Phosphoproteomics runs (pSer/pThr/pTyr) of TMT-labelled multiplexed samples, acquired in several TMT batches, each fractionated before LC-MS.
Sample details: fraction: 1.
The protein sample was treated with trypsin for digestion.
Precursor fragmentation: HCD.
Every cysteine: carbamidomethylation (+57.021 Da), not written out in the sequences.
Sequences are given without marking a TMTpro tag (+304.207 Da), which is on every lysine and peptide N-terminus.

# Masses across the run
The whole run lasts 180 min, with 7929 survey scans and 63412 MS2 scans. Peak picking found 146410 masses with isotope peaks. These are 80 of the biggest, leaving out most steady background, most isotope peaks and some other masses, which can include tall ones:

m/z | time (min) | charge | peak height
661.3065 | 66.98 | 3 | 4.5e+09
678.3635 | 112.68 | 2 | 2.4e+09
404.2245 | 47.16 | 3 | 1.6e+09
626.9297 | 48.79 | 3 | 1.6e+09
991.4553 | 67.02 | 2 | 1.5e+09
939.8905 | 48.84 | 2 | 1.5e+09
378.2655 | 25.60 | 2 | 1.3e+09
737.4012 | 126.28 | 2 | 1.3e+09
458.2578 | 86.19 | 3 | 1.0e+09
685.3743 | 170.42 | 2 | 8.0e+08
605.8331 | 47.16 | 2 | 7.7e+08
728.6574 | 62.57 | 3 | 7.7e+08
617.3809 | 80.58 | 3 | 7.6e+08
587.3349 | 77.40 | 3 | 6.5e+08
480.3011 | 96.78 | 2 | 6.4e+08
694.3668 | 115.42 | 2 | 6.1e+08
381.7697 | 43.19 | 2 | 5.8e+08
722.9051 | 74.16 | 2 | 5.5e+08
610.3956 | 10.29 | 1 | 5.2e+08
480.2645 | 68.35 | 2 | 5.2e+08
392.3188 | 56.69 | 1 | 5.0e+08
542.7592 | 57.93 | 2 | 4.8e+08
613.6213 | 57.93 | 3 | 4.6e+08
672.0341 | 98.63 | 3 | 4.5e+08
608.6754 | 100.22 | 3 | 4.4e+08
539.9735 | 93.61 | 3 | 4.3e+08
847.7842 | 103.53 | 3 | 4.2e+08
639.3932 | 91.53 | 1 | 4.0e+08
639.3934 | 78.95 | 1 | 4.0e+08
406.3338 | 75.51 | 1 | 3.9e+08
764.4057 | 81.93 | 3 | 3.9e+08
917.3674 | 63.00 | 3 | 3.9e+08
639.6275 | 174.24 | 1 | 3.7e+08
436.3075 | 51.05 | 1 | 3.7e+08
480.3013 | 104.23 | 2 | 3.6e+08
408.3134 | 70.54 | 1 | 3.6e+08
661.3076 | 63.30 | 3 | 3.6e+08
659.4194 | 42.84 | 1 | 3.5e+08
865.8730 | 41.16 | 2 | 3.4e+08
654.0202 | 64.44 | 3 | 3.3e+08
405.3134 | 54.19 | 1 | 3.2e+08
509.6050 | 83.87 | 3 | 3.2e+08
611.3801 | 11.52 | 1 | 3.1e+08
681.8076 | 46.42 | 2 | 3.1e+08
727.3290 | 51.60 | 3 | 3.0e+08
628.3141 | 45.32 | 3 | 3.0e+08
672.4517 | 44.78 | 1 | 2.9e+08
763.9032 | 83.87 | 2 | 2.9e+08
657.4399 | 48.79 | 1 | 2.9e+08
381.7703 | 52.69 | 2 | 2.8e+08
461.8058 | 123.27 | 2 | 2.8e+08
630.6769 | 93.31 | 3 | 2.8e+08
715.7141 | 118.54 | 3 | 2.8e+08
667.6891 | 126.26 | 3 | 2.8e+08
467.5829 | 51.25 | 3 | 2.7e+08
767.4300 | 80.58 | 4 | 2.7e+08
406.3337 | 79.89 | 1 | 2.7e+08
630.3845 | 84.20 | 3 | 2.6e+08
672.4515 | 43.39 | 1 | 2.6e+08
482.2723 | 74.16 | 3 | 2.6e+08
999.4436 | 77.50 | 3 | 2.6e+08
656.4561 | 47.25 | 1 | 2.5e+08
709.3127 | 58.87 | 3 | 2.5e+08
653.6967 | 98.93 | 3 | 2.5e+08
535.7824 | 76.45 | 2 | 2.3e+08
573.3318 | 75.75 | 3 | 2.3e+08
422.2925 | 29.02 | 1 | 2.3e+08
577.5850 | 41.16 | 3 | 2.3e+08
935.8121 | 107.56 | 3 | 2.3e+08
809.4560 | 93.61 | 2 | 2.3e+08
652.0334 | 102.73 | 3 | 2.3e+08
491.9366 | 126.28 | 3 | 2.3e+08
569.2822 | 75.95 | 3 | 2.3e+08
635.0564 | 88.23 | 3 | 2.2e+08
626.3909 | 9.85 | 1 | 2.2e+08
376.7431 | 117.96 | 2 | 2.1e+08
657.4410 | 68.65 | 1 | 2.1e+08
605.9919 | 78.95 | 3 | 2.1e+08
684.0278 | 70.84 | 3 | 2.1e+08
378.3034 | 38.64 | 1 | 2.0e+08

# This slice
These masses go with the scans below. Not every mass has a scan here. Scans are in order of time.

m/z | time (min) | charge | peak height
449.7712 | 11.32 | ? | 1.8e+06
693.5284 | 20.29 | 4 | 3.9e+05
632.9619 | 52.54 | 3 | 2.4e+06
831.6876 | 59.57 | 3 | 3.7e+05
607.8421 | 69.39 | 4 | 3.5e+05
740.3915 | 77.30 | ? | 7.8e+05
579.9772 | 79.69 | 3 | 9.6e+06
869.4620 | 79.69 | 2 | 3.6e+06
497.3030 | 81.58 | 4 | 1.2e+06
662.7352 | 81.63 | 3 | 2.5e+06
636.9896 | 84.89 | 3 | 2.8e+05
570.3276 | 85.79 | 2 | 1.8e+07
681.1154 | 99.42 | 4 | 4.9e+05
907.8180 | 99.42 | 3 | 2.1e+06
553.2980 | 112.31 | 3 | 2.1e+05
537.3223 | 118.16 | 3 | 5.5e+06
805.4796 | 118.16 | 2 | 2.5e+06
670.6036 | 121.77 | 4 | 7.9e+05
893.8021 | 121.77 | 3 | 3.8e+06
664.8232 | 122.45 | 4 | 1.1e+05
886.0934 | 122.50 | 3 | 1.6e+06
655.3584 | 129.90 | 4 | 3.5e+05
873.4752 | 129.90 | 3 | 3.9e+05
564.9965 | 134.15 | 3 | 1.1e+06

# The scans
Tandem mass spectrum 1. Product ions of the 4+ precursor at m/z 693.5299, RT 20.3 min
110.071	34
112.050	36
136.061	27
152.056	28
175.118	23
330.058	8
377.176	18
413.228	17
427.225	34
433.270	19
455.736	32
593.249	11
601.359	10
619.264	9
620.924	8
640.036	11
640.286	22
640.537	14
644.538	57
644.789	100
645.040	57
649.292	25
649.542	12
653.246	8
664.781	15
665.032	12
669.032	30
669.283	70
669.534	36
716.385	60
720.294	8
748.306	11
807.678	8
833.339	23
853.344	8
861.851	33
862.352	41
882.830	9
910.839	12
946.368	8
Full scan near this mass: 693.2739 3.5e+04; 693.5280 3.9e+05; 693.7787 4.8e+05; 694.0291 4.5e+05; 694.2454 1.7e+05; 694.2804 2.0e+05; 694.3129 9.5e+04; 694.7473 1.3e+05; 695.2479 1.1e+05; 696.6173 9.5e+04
Matched peaks: 110.071 immonium H, 175.118 y1, 377.176 y3, 427.225 b6(2+), 433.270 b2, 455.736 b7(2+), 593.249 y5, 601.359 b4, 669.032 precursor-H3PO4(4+), 669.283 precursor-H3PO4(4+) isotope, 669.534 precursor-H3PO4(4+) 2nd isotope, 716.385 b5, 910.839 y17-H3PO4(2+)
Top candidate: GAPADHGPEGS[+79.9663]GGERHS[+79.9663]DTDSDR
Conf.: 0.70
Alternative assignments: none close

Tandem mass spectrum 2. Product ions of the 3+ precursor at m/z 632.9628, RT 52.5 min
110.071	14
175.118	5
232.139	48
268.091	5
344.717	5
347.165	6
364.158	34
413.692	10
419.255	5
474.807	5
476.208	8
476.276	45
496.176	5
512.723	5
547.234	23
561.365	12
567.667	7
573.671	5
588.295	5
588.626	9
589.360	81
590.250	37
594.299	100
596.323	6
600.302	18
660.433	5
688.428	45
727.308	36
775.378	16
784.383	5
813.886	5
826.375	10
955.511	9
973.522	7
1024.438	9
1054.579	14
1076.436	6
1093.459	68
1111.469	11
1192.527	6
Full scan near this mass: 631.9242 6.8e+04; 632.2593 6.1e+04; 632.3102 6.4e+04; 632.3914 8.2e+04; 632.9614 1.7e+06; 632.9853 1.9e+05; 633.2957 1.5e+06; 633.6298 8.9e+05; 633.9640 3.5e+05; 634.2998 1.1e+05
Matched peaks: 110.071 immonium H, 175.118 y1, 232.139 y2, 347.165 y3, 364.158 y6(2+), 413.692 y7(2+), 419.255 b1, 476.208 y4, 476.276 b2, 496.176 internal-HNED, 512.723 y9-H3PO4(2+), 561.365 a3, 589.360 b3, 590.250 y5, 600.302 precursor-H3PO4(3+), 660.433 a4, 688.428 b4, 727.308 y6, 784.383 b12-H3PO4(2+), 826.375 y7, 973.522 b7-H3PO4, 1024.438 y9-H3PO4, 1111.469 y10-H3PO4
Top candidate: NGLVSS[+79.9663]EVHNEDGR
Conf.: 0.95
Alternative assignments: none close

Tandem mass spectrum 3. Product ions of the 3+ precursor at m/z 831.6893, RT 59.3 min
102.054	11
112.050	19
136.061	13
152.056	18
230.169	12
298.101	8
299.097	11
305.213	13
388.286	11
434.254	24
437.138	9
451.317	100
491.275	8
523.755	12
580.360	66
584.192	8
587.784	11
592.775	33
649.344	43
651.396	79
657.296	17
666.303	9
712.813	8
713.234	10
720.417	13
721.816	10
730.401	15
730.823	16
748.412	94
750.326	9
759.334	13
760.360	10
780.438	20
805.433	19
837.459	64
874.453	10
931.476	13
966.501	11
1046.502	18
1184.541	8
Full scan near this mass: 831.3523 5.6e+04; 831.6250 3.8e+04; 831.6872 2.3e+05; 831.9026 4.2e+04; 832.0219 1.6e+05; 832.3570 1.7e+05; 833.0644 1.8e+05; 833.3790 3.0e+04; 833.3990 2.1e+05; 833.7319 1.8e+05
Matched peaks: 102.054 immonium E, 305.213 cleaved tag, 434.254 b1, 451.317 y1, 491.275 b2, 580.360 y2, 649.344 b4, 651.396 y3, 720.417 a5, 730.401 b5-H2O, 748.412 b5, 780.438 y4, 805.433 b6, 837.459 y5, 874.453 b7-H3PO4, 931.476 b8-H3PO4, 966.501 y6, 1046.502 b9-H3PO4
Top candidate: EGGTVGS[+79.9663]GDSS[+79.9663]EEGEAEK
Conf.: 0.50
Alternative assignments: EGGTVGS[+79.9663]GDS[+79.9663]SEEGEAEK, 0.40

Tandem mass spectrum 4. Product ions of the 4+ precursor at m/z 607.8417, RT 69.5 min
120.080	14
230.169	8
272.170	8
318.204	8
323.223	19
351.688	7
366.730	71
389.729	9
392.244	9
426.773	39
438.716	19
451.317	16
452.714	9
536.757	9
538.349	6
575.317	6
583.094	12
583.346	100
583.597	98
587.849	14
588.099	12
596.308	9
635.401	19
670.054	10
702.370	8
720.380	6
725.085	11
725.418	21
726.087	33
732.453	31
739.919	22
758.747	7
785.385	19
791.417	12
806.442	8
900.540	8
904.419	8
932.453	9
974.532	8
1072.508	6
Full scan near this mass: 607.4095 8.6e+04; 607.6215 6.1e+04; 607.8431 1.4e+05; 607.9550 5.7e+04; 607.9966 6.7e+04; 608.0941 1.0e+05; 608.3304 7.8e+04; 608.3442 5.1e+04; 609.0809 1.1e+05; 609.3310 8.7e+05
Matched peaks: 318.204 y3(2+), 366.730 y4(2+), 392.244 b1, 451.317 y1, 538.349 y2, 635.401 y3, 732.453 y4, 900.540 y6
Top candidate: SRSQ[+0.9840]SRSHSPLPAPPSK
Conf.: 0.75
Alternative assignments: SRSQSRSHSPLPAPPSK selected as M+1, 0.05

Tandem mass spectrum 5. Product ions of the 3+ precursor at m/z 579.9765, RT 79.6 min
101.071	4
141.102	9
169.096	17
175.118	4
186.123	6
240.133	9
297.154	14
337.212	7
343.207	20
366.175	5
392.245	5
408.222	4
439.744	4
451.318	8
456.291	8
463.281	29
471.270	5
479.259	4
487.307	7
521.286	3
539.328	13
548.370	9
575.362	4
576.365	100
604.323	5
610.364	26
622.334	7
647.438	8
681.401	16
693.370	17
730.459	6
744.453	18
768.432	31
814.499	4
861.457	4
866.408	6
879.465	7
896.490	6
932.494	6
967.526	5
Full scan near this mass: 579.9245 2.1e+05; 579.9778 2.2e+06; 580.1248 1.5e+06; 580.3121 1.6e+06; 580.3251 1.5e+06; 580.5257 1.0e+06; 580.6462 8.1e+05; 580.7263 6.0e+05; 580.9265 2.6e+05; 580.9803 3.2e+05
Matched peaks: 101.071 immonium Q, 141.102 internal-PA-CO, 169.096 internal-PA, 175.118 y1, 297.154 internal-PAQ, 343.207 y3, 392.245 b1, 456.291 y4, 463.281 b2, 539.328 y5-H3PO4, 548.370 a3, 576.365 b3, 610.364 y6-H3PO4, 681.401 y7-H3PO4, 744.453 b5, 768.432 y8-H3PO4, 866.408 y8, 896.490 y9-H3PO4, 967.526 y10-H3PO4
Top candidate: SALPAQSAAT[+79.9663]LPAR
Conf.: 0.98
Alternative assignments: none close

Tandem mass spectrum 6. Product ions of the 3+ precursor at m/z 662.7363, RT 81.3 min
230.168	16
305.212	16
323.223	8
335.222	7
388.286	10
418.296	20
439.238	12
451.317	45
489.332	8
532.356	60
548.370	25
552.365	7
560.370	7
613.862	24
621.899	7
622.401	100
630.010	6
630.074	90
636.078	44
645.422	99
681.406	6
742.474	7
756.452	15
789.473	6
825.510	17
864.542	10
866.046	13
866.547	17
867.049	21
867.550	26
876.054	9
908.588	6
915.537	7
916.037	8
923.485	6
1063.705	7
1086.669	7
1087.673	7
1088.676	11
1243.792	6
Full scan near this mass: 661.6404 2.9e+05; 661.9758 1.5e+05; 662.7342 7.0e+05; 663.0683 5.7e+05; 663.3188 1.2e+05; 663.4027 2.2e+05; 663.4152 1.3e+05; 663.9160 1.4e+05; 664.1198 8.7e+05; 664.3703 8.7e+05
Matched peaks: 305.212 cleaved tag, 418.296 b1, 451.317 y1, 489.332 b2, 532.356 b5(2+), 548.370 y2, 560.370 b3, 622.401 b7-H3PO4(2+), 630.074 precursor-H3PO4(3+), 645.422 y3, 825.510 y5-H3PO4, 923.485 y5, 1063.705 b5, 1243.792 b7-H3PO4
Top candidate: IAAAKPT[+79.9663]PPK
Conf.: 0.99
Alternative assignments: none close

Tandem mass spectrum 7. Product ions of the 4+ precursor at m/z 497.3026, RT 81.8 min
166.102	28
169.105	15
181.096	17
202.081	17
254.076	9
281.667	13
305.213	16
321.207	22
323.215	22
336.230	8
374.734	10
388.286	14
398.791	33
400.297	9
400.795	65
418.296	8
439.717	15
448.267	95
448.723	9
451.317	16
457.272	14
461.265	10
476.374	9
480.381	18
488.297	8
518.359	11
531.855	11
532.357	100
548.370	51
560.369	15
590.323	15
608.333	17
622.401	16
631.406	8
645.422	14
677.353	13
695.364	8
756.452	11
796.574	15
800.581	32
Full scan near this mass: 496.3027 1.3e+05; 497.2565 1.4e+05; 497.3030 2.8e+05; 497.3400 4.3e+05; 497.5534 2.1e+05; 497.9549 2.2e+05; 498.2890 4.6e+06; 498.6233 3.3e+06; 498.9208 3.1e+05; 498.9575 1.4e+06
The same neutral mass as scan 6, in a different charge state and at about the same time. Recurring here: that scan's b1, b3, b5(2+), y1, y2 and y3.
Matched peaks: 305.213 cleaved tag, 323.215 y3(2+), 418.296 b1, 451.317 y1, 532.357 b5(2+), 548.370 y2, 560.369 b3, 622.401 b7-H3PO4(2+), 631.406 b4, 645.422 y3
Top candidate: IAAAKPT[+79.9663]PPK
Conf.: 0.99
Alternative assignments: none close

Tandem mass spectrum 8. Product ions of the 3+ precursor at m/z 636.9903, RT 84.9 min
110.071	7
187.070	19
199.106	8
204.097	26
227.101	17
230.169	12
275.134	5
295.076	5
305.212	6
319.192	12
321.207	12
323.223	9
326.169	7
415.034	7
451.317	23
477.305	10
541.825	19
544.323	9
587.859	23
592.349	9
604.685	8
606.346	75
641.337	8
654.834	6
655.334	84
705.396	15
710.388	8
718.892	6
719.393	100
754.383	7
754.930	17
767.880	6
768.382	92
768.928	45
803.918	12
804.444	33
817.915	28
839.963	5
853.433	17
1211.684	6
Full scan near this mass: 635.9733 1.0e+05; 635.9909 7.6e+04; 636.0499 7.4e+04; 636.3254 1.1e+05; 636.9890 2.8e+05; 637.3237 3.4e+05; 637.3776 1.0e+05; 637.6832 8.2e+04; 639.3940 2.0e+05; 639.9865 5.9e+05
Matched peaks: 187.070 y2-NH3, 199.106 internal-EP-CO, 204.097 y2, 227.101 internal-EP, 275.134 y3, 305.212 cleaved tag, 326.169 internal-PEV, 477.305 b3-H3PO4(2+), 541.825 b4-H3PO4(2+), 606.346 b5-H3PO4(2+), 655.334 b5(2+), 719.393 b7-H3PO4(2+), 768.382 b7(2+), 768.928 b8-H3PO4(2+), 804.444 b9-H3PO4(2+), 817.915 b8(2+), 839.963 b10-H3PO4(2+), 853.433 b9(2+), 1211.684 b5-H3PO4
Top candidate: KFS[+79.9663]EEPEVAAN
Conf.: 0.99
Alternative assignments: none close

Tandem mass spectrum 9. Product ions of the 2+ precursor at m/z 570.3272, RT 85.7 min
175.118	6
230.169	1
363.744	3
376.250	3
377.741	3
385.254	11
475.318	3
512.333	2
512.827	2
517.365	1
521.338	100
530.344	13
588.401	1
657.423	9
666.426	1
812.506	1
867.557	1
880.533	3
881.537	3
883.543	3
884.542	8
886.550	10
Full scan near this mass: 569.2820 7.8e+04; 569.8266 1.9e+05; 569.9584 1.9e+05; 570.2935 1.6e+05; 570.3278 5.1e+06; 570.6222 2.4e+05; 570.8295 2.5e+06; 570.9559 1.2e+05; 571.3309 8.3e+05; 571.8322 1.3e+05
Matched peaks: 175.118 y1, 376.250 b1, 385.254 y3, 475.318 b2, 521.338 precursor-H3PO4(2+), 588.401 b3, 657.423 b4-H3PO4, 666.426 y6-H3PO4, 867.557 b6-H3PO4
Top candidate: AVLS[+79.9663]PIR
Conf.: 0.99
Alternative assignments: none close

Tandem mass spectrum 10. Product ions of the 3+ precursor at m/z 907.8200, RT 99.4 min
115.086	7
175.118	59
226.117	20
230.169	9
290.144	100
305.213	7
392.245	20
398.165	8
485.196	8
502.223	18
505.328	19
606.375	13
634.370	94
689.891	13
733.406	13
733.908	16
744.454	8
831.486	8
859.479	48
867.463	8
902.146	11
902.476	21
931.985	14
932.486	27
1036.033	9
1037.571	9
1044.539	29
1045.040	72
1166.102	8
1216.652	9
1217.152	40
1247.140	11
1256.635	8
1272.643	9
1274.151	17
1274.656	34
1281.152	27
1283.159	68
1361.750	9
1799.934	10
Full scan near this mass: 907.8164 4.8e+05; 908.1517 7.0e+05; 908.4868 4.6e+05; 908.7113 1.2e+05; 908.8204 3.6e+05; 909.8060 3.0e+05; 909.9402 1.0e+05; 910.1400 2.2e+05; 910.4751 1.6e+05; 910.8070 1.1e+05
Matched peaks: 175.118 y1, 226.117 internal-PQ, 290.144 y2, 305.213 cleaved tag, 392.245 b1, 398.165 internal-PNGE, 485.196 y4-NH3, 502.223 y4, 505.328 b2, 606.375 a3, 634.370 b3, 689.891 y12(2+), 733.406 y13(2+), 733.908 y13(2+) isotope, 831.486 a5, 859.479 b5, 867.463 y7-NH3, 902.146 precursor-NH3(3+), 902.476 precursor-NH3(3+) isotope, 931.985 y17(2+), 932.486 y17(2+) isotope, 1036.033 y19-NH3(2+), 1037.571 y9-NH3, 1044.539 y19(2+), 1216.652 b20(2+), 1256.635 b9, 1361.750 y12-NH3
Top candidate: SLEPQPNGESPQVAVIIRPDDR
Conf.: 0.90
Alternative assignments: none close

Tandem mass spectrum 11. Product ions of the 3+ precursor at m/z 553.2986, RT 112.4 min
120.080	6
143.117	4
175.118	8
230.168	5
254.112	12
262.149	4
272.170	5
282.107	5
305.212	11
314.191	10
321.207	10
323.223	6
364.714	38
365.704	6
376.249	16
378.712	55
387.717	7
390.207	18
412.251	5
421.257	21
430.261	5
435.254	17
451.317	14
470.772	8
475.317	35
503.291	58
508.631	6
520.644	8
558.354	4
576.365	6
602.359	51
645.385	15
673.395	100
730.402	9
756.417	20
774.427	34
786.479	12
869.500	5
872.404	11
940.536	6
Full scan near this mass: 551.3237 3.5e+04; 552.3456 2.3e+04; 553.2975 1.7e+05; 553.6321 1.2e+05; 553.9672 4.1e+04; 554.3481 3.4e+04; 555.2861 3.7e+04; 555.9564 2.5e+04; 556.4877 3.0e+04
Matched peaks: 175.118 y1, 262.149 y2, 305.212 cleaved tag, 376.249 b1, 390.207 y3, 412.251 internal-AVLQ, 475.317 b2, 503.291 y4, 558.354 b3-H2O, 576.365 b3, 602.359 y5, 645.385 b4-H3PO4, 673.395 y6, 774.427 b5-H3PO4, 786.479 y7, 872.404 b5
Top candidate: AVTS[+79.9663]EIAVLQSR
Conf.: 0.95
Alternative assignments: none close

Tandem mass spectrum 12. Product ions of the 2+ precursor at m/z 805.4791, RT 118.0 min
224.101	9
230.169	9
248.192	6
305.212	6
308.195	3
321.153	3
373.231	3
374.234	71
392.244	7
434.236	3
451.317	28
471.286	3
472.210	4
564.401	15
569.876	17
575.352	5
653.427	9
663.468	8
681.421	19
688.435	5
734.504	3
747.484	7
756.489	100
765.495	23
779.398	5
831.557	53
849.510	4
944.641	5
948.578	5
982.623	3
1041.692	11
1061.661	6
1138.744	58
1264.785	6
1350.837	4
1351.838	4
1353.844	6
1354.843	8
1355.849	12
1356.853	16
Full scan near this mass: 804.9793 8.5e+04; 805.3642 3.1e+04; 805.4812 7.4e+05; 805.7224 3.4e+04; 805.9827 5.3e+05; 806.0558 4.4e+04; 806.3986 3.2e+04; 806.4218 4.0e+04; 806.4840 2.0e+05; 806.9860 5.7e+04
Matched peaks: 305.212 cleaved tag, 308.195 internal-PPL, 451.317 y1, 471.286 b2-H3PO4, 472.210 b1, 564.401 y2, 569.876 y8(2+), 575.352 internal-PPLPAV, 663.468 y3, 681.421 b4-H3PO4, 734.504 y4, 756.489 precursor-H3PO4(2+), 779.398 b4, 831.557 y5, 849.510 b6-H3PO4, 944.641 y6, 948.578 b7-H3PO4, 1041.692 y7, 1061.661 b8-H3PO4, 1138.744 y8
Top candidate: S[+79.9663]PPLPAVIK
Conf.: 0.99
Alternative assignments: none close

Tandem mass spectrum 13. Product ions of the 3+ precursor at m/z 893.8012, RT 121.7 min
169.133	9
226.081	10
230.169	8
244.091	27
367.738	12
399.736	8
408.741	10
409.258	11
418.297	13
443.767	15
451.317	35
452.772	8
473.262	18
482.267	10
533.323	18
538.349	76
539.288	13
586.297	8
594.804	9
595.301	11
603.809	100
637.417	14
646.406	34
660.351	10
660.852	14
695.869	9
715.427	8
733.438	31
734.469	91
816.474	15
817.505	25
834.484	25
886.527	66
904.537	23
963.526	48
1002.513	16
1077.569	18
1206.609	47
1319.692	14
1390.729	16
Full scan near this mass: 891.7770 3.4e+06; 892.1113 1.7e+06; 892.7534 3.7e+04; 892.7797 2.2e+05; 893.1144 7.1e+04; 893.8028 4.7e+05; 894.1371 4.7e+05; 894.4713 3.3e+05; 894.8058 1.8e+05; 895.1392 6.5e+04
Matched peaks: 226.081 internal-EN-H2O, 244.091 internal-EN, 367.738 y4(2+), 409.258 y5-H3PO4(2+), 418.297 b1, 451.317 y1, 452.772 y6-H3PO4(2+), 533.323 b2, 538.349 y2, 637.417 y3, 646.406 b3, 715.427 b4-H2O, 733.438 b4, 734.469 y4, 816.474 b5-H2O, 817.505 y5-H3PO4, 834.484 b5, 904.537 y6-H3PO4, 963.526 b6, 1002.513 y6, 1077.569 b7, 1206.609 b8, 1319.692 b9, 1390.729 b10
Top candidate: IDLSTENELASTVST[+79.9663]PVSK
Conf.: 0.98
Alternative assignments: none close

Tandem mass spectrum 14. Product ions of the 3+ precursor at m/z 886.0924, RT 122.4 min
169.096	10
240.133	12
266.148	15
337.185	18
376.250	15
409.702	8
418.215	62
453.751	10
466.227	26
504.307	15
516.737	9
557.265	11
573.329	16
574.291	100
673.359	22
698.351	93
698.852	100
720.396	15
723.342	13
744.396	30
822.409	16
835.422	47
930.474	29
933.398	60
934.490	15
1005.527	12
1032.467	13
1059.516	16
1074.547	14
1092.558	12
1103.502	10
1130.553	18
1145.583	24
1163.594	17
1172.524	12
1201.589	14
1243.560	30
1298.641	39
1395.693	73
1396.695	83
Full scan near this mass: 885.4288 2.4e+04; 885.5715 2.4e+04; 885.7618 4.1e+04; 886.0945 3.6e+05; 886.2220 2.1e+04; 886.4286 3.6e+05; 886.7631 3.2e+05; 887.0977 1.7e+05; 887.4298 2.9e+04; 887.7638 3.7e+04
Matched peaks: 169.096 internal-AP, 240.133 internal-PAA, 266.148 internal-APP, 337.185 y6(2+), 376.250 b1, 466.227 internal-PPAAE, 504.307 b2, 557.265 y5-NH3, 573.329 b3-H3PO4, 574.291 y5, 673.359 y6, 698.351 y13(2+), 698.852 y13(2+) isotope, 720.396 b4-H3PO4, 744.396 y7, 835.422 b5-H3PO4, 930.474 y8, 933.398 b5, 934.490 b6-H3PO4, 1005.527 b7-H3PO4, 1032.467 b6, 1059.516 y9, 1092.558 b8-H3PO4, 1103.502 b7, 1130.553 y10, 1163.594 b9-H3PO4, 1172.524 b8-H2O, 1201.589 y11, 1243.560 b9-H2O, 1298.641 y12, 1395.693 y13, 1396.695 y13 isotope
Top candidate: AQS[+79.9663]FDVASAPPAAEWAVPQSSR
Conf.: 0.99
Alternative assignments: none close

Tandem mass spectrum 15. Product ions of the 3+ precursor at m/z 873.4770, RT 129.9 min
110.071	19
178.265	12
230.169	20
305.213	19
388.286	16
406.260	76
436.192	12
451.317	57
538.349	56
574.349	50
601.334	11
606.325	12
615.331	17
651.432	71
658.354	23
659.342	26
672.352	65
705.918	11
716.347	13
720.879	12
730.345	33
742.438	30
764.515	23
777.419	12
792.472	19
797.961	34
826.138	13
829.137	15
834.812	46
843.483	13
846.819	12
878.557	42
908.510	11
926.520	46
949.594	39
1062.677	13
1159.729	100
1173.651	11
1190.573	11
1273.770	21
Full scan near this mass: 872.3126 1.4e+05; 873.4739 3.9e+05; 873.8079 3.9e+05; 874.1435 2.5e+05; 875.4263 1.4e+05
Matched peaks: 110.071 immonium H, 305.213 cleaved tag, 406.260 b1, 436.192 internal-PSHN, 451.317 y1, 538.349 y2, 574.349 b3, 651.432 y3, 705.918 y10(2+), 730.345 b11(2+), 742.438 b5, 764.515 y4, 797.961 y12(2+), 843.483 b6, 878.557 y5, 926.520 b7-H3PO4, 949.594 y6, 1062.677 y7, 1159.729 y8, 1190.573 b9-H2O, 1273.770 y9
Top candidate: TPAPATT[+79.9663]PSHNPLANILSK
Conf.: 0.98
Alternative assignments: none close

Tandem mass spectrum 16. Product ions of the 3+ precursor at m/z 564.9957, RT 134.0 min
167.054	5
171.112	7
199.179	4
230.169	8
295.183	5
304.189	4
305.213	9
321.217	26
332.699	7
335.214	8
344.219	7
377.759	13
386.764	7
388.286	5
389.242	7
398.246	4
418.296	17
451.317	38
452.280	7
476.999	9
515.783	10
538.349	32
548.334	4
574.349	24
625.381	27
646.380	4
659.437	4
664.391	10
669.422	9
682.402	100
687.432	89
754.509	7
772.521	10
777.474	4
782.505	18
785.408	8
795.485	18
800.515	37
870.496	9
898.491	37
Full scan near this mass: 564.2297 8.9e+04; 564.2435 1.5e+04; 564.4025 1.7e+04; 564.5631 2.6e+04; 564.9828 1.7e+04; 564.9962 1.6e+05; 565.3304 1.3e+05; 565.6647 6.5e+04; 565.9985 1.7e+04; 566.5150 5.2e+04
Matched peaks: 171.112 internal-IG, 304.189 y3-H2O(2+), 305.213 cleaved tag, 332.699 y4-H2O(2+), 389.242 y5-H2O(2+), 398.246 y5(2+), 418.296 b1, 451.317 y1, 538.349 y2, 574.349 b3-H3PO4, 625.381 y3, 664.391 y4-H2O, 682.402 y4, 687.432 b4-H3PO4, 777.474 y5-H2O, 785.408 b4, 795.485 y5, 800.515 b5-H3PO4, 870.496 a5, 898.491 b5
Top candidate: LSS[+79.9663]LIIGSSK
Conf.: 0.55
Alternative assignments: LS[+79.9663]SLIIGSSK, 0.40

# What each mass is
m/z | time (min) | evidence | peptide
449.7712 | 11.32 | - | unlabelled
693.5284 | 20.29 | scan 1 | GAPADHGPEGS[+79.9663]GGERHS[+79.9663]DTDSDR (uncertain)
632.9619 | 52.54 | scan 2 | NGLVSS[+79.9663]EVHNEDGR
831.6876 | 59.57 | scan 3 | EGGTVGS[+79.9663]GDSS[+79.9663]EEGEAEK (site uncertain)
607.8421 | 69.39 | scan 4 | SRSQ[+0.9840]SRSHSPLPAPPSK (uncertain)
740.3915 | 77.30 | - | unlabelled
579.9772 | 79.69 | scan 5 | SALPAQSAAT[+79.9663]LPAR
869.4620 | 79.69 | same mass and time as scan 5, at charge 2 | SALPAQSAAT[+79.9663]LPAR
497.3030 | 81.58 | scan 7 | IAAAKPT[+79.9663]PPK
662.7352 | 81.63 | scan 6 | IAAAKPT[+79.9663]PPK
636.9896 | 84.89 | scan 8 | KFS[+79.9663]EEPEVAAN
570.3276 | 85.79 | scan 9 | AVLS[+79.9663]PIR
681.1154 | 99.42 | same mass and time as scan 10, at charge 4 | SLEPQPNGESPQVAVIIRPDDR
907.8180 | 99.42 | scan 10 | SLEPQPNGESPQVAVIIRPDDR
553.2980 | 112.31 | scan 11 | AVTS[+79.9663]EIAVLQSR
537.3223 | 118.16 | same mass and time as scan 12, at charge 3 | S[+79.9663]PPLPAVIK
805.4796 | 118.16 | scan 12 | S[+79.9663]PPLPAVIK
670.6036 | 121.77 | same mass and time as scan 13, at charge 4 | IDLSTENELASTVST[+79.9663]PVSK
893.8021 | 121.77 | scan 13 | IDLSTENELASTVST[+79.9663]PVSK
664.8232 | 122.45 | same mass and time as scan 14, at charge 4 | AQS[+79.9663]FDVASAPPAAEWAVPQSSR
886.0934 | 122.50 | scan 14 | AQS[+79.9663]FDVASAPPAAEWAVPQSSR
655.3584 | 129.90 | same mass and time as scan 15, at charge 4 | TPAPATT[+79.9663]PSHNPLANILSK
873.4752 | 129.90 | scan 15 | TPAPATT[+79.9663]PSHNPLANILSK
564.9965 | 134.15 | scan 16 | LSS[+79.9663]LIIGSSK (site uncertain)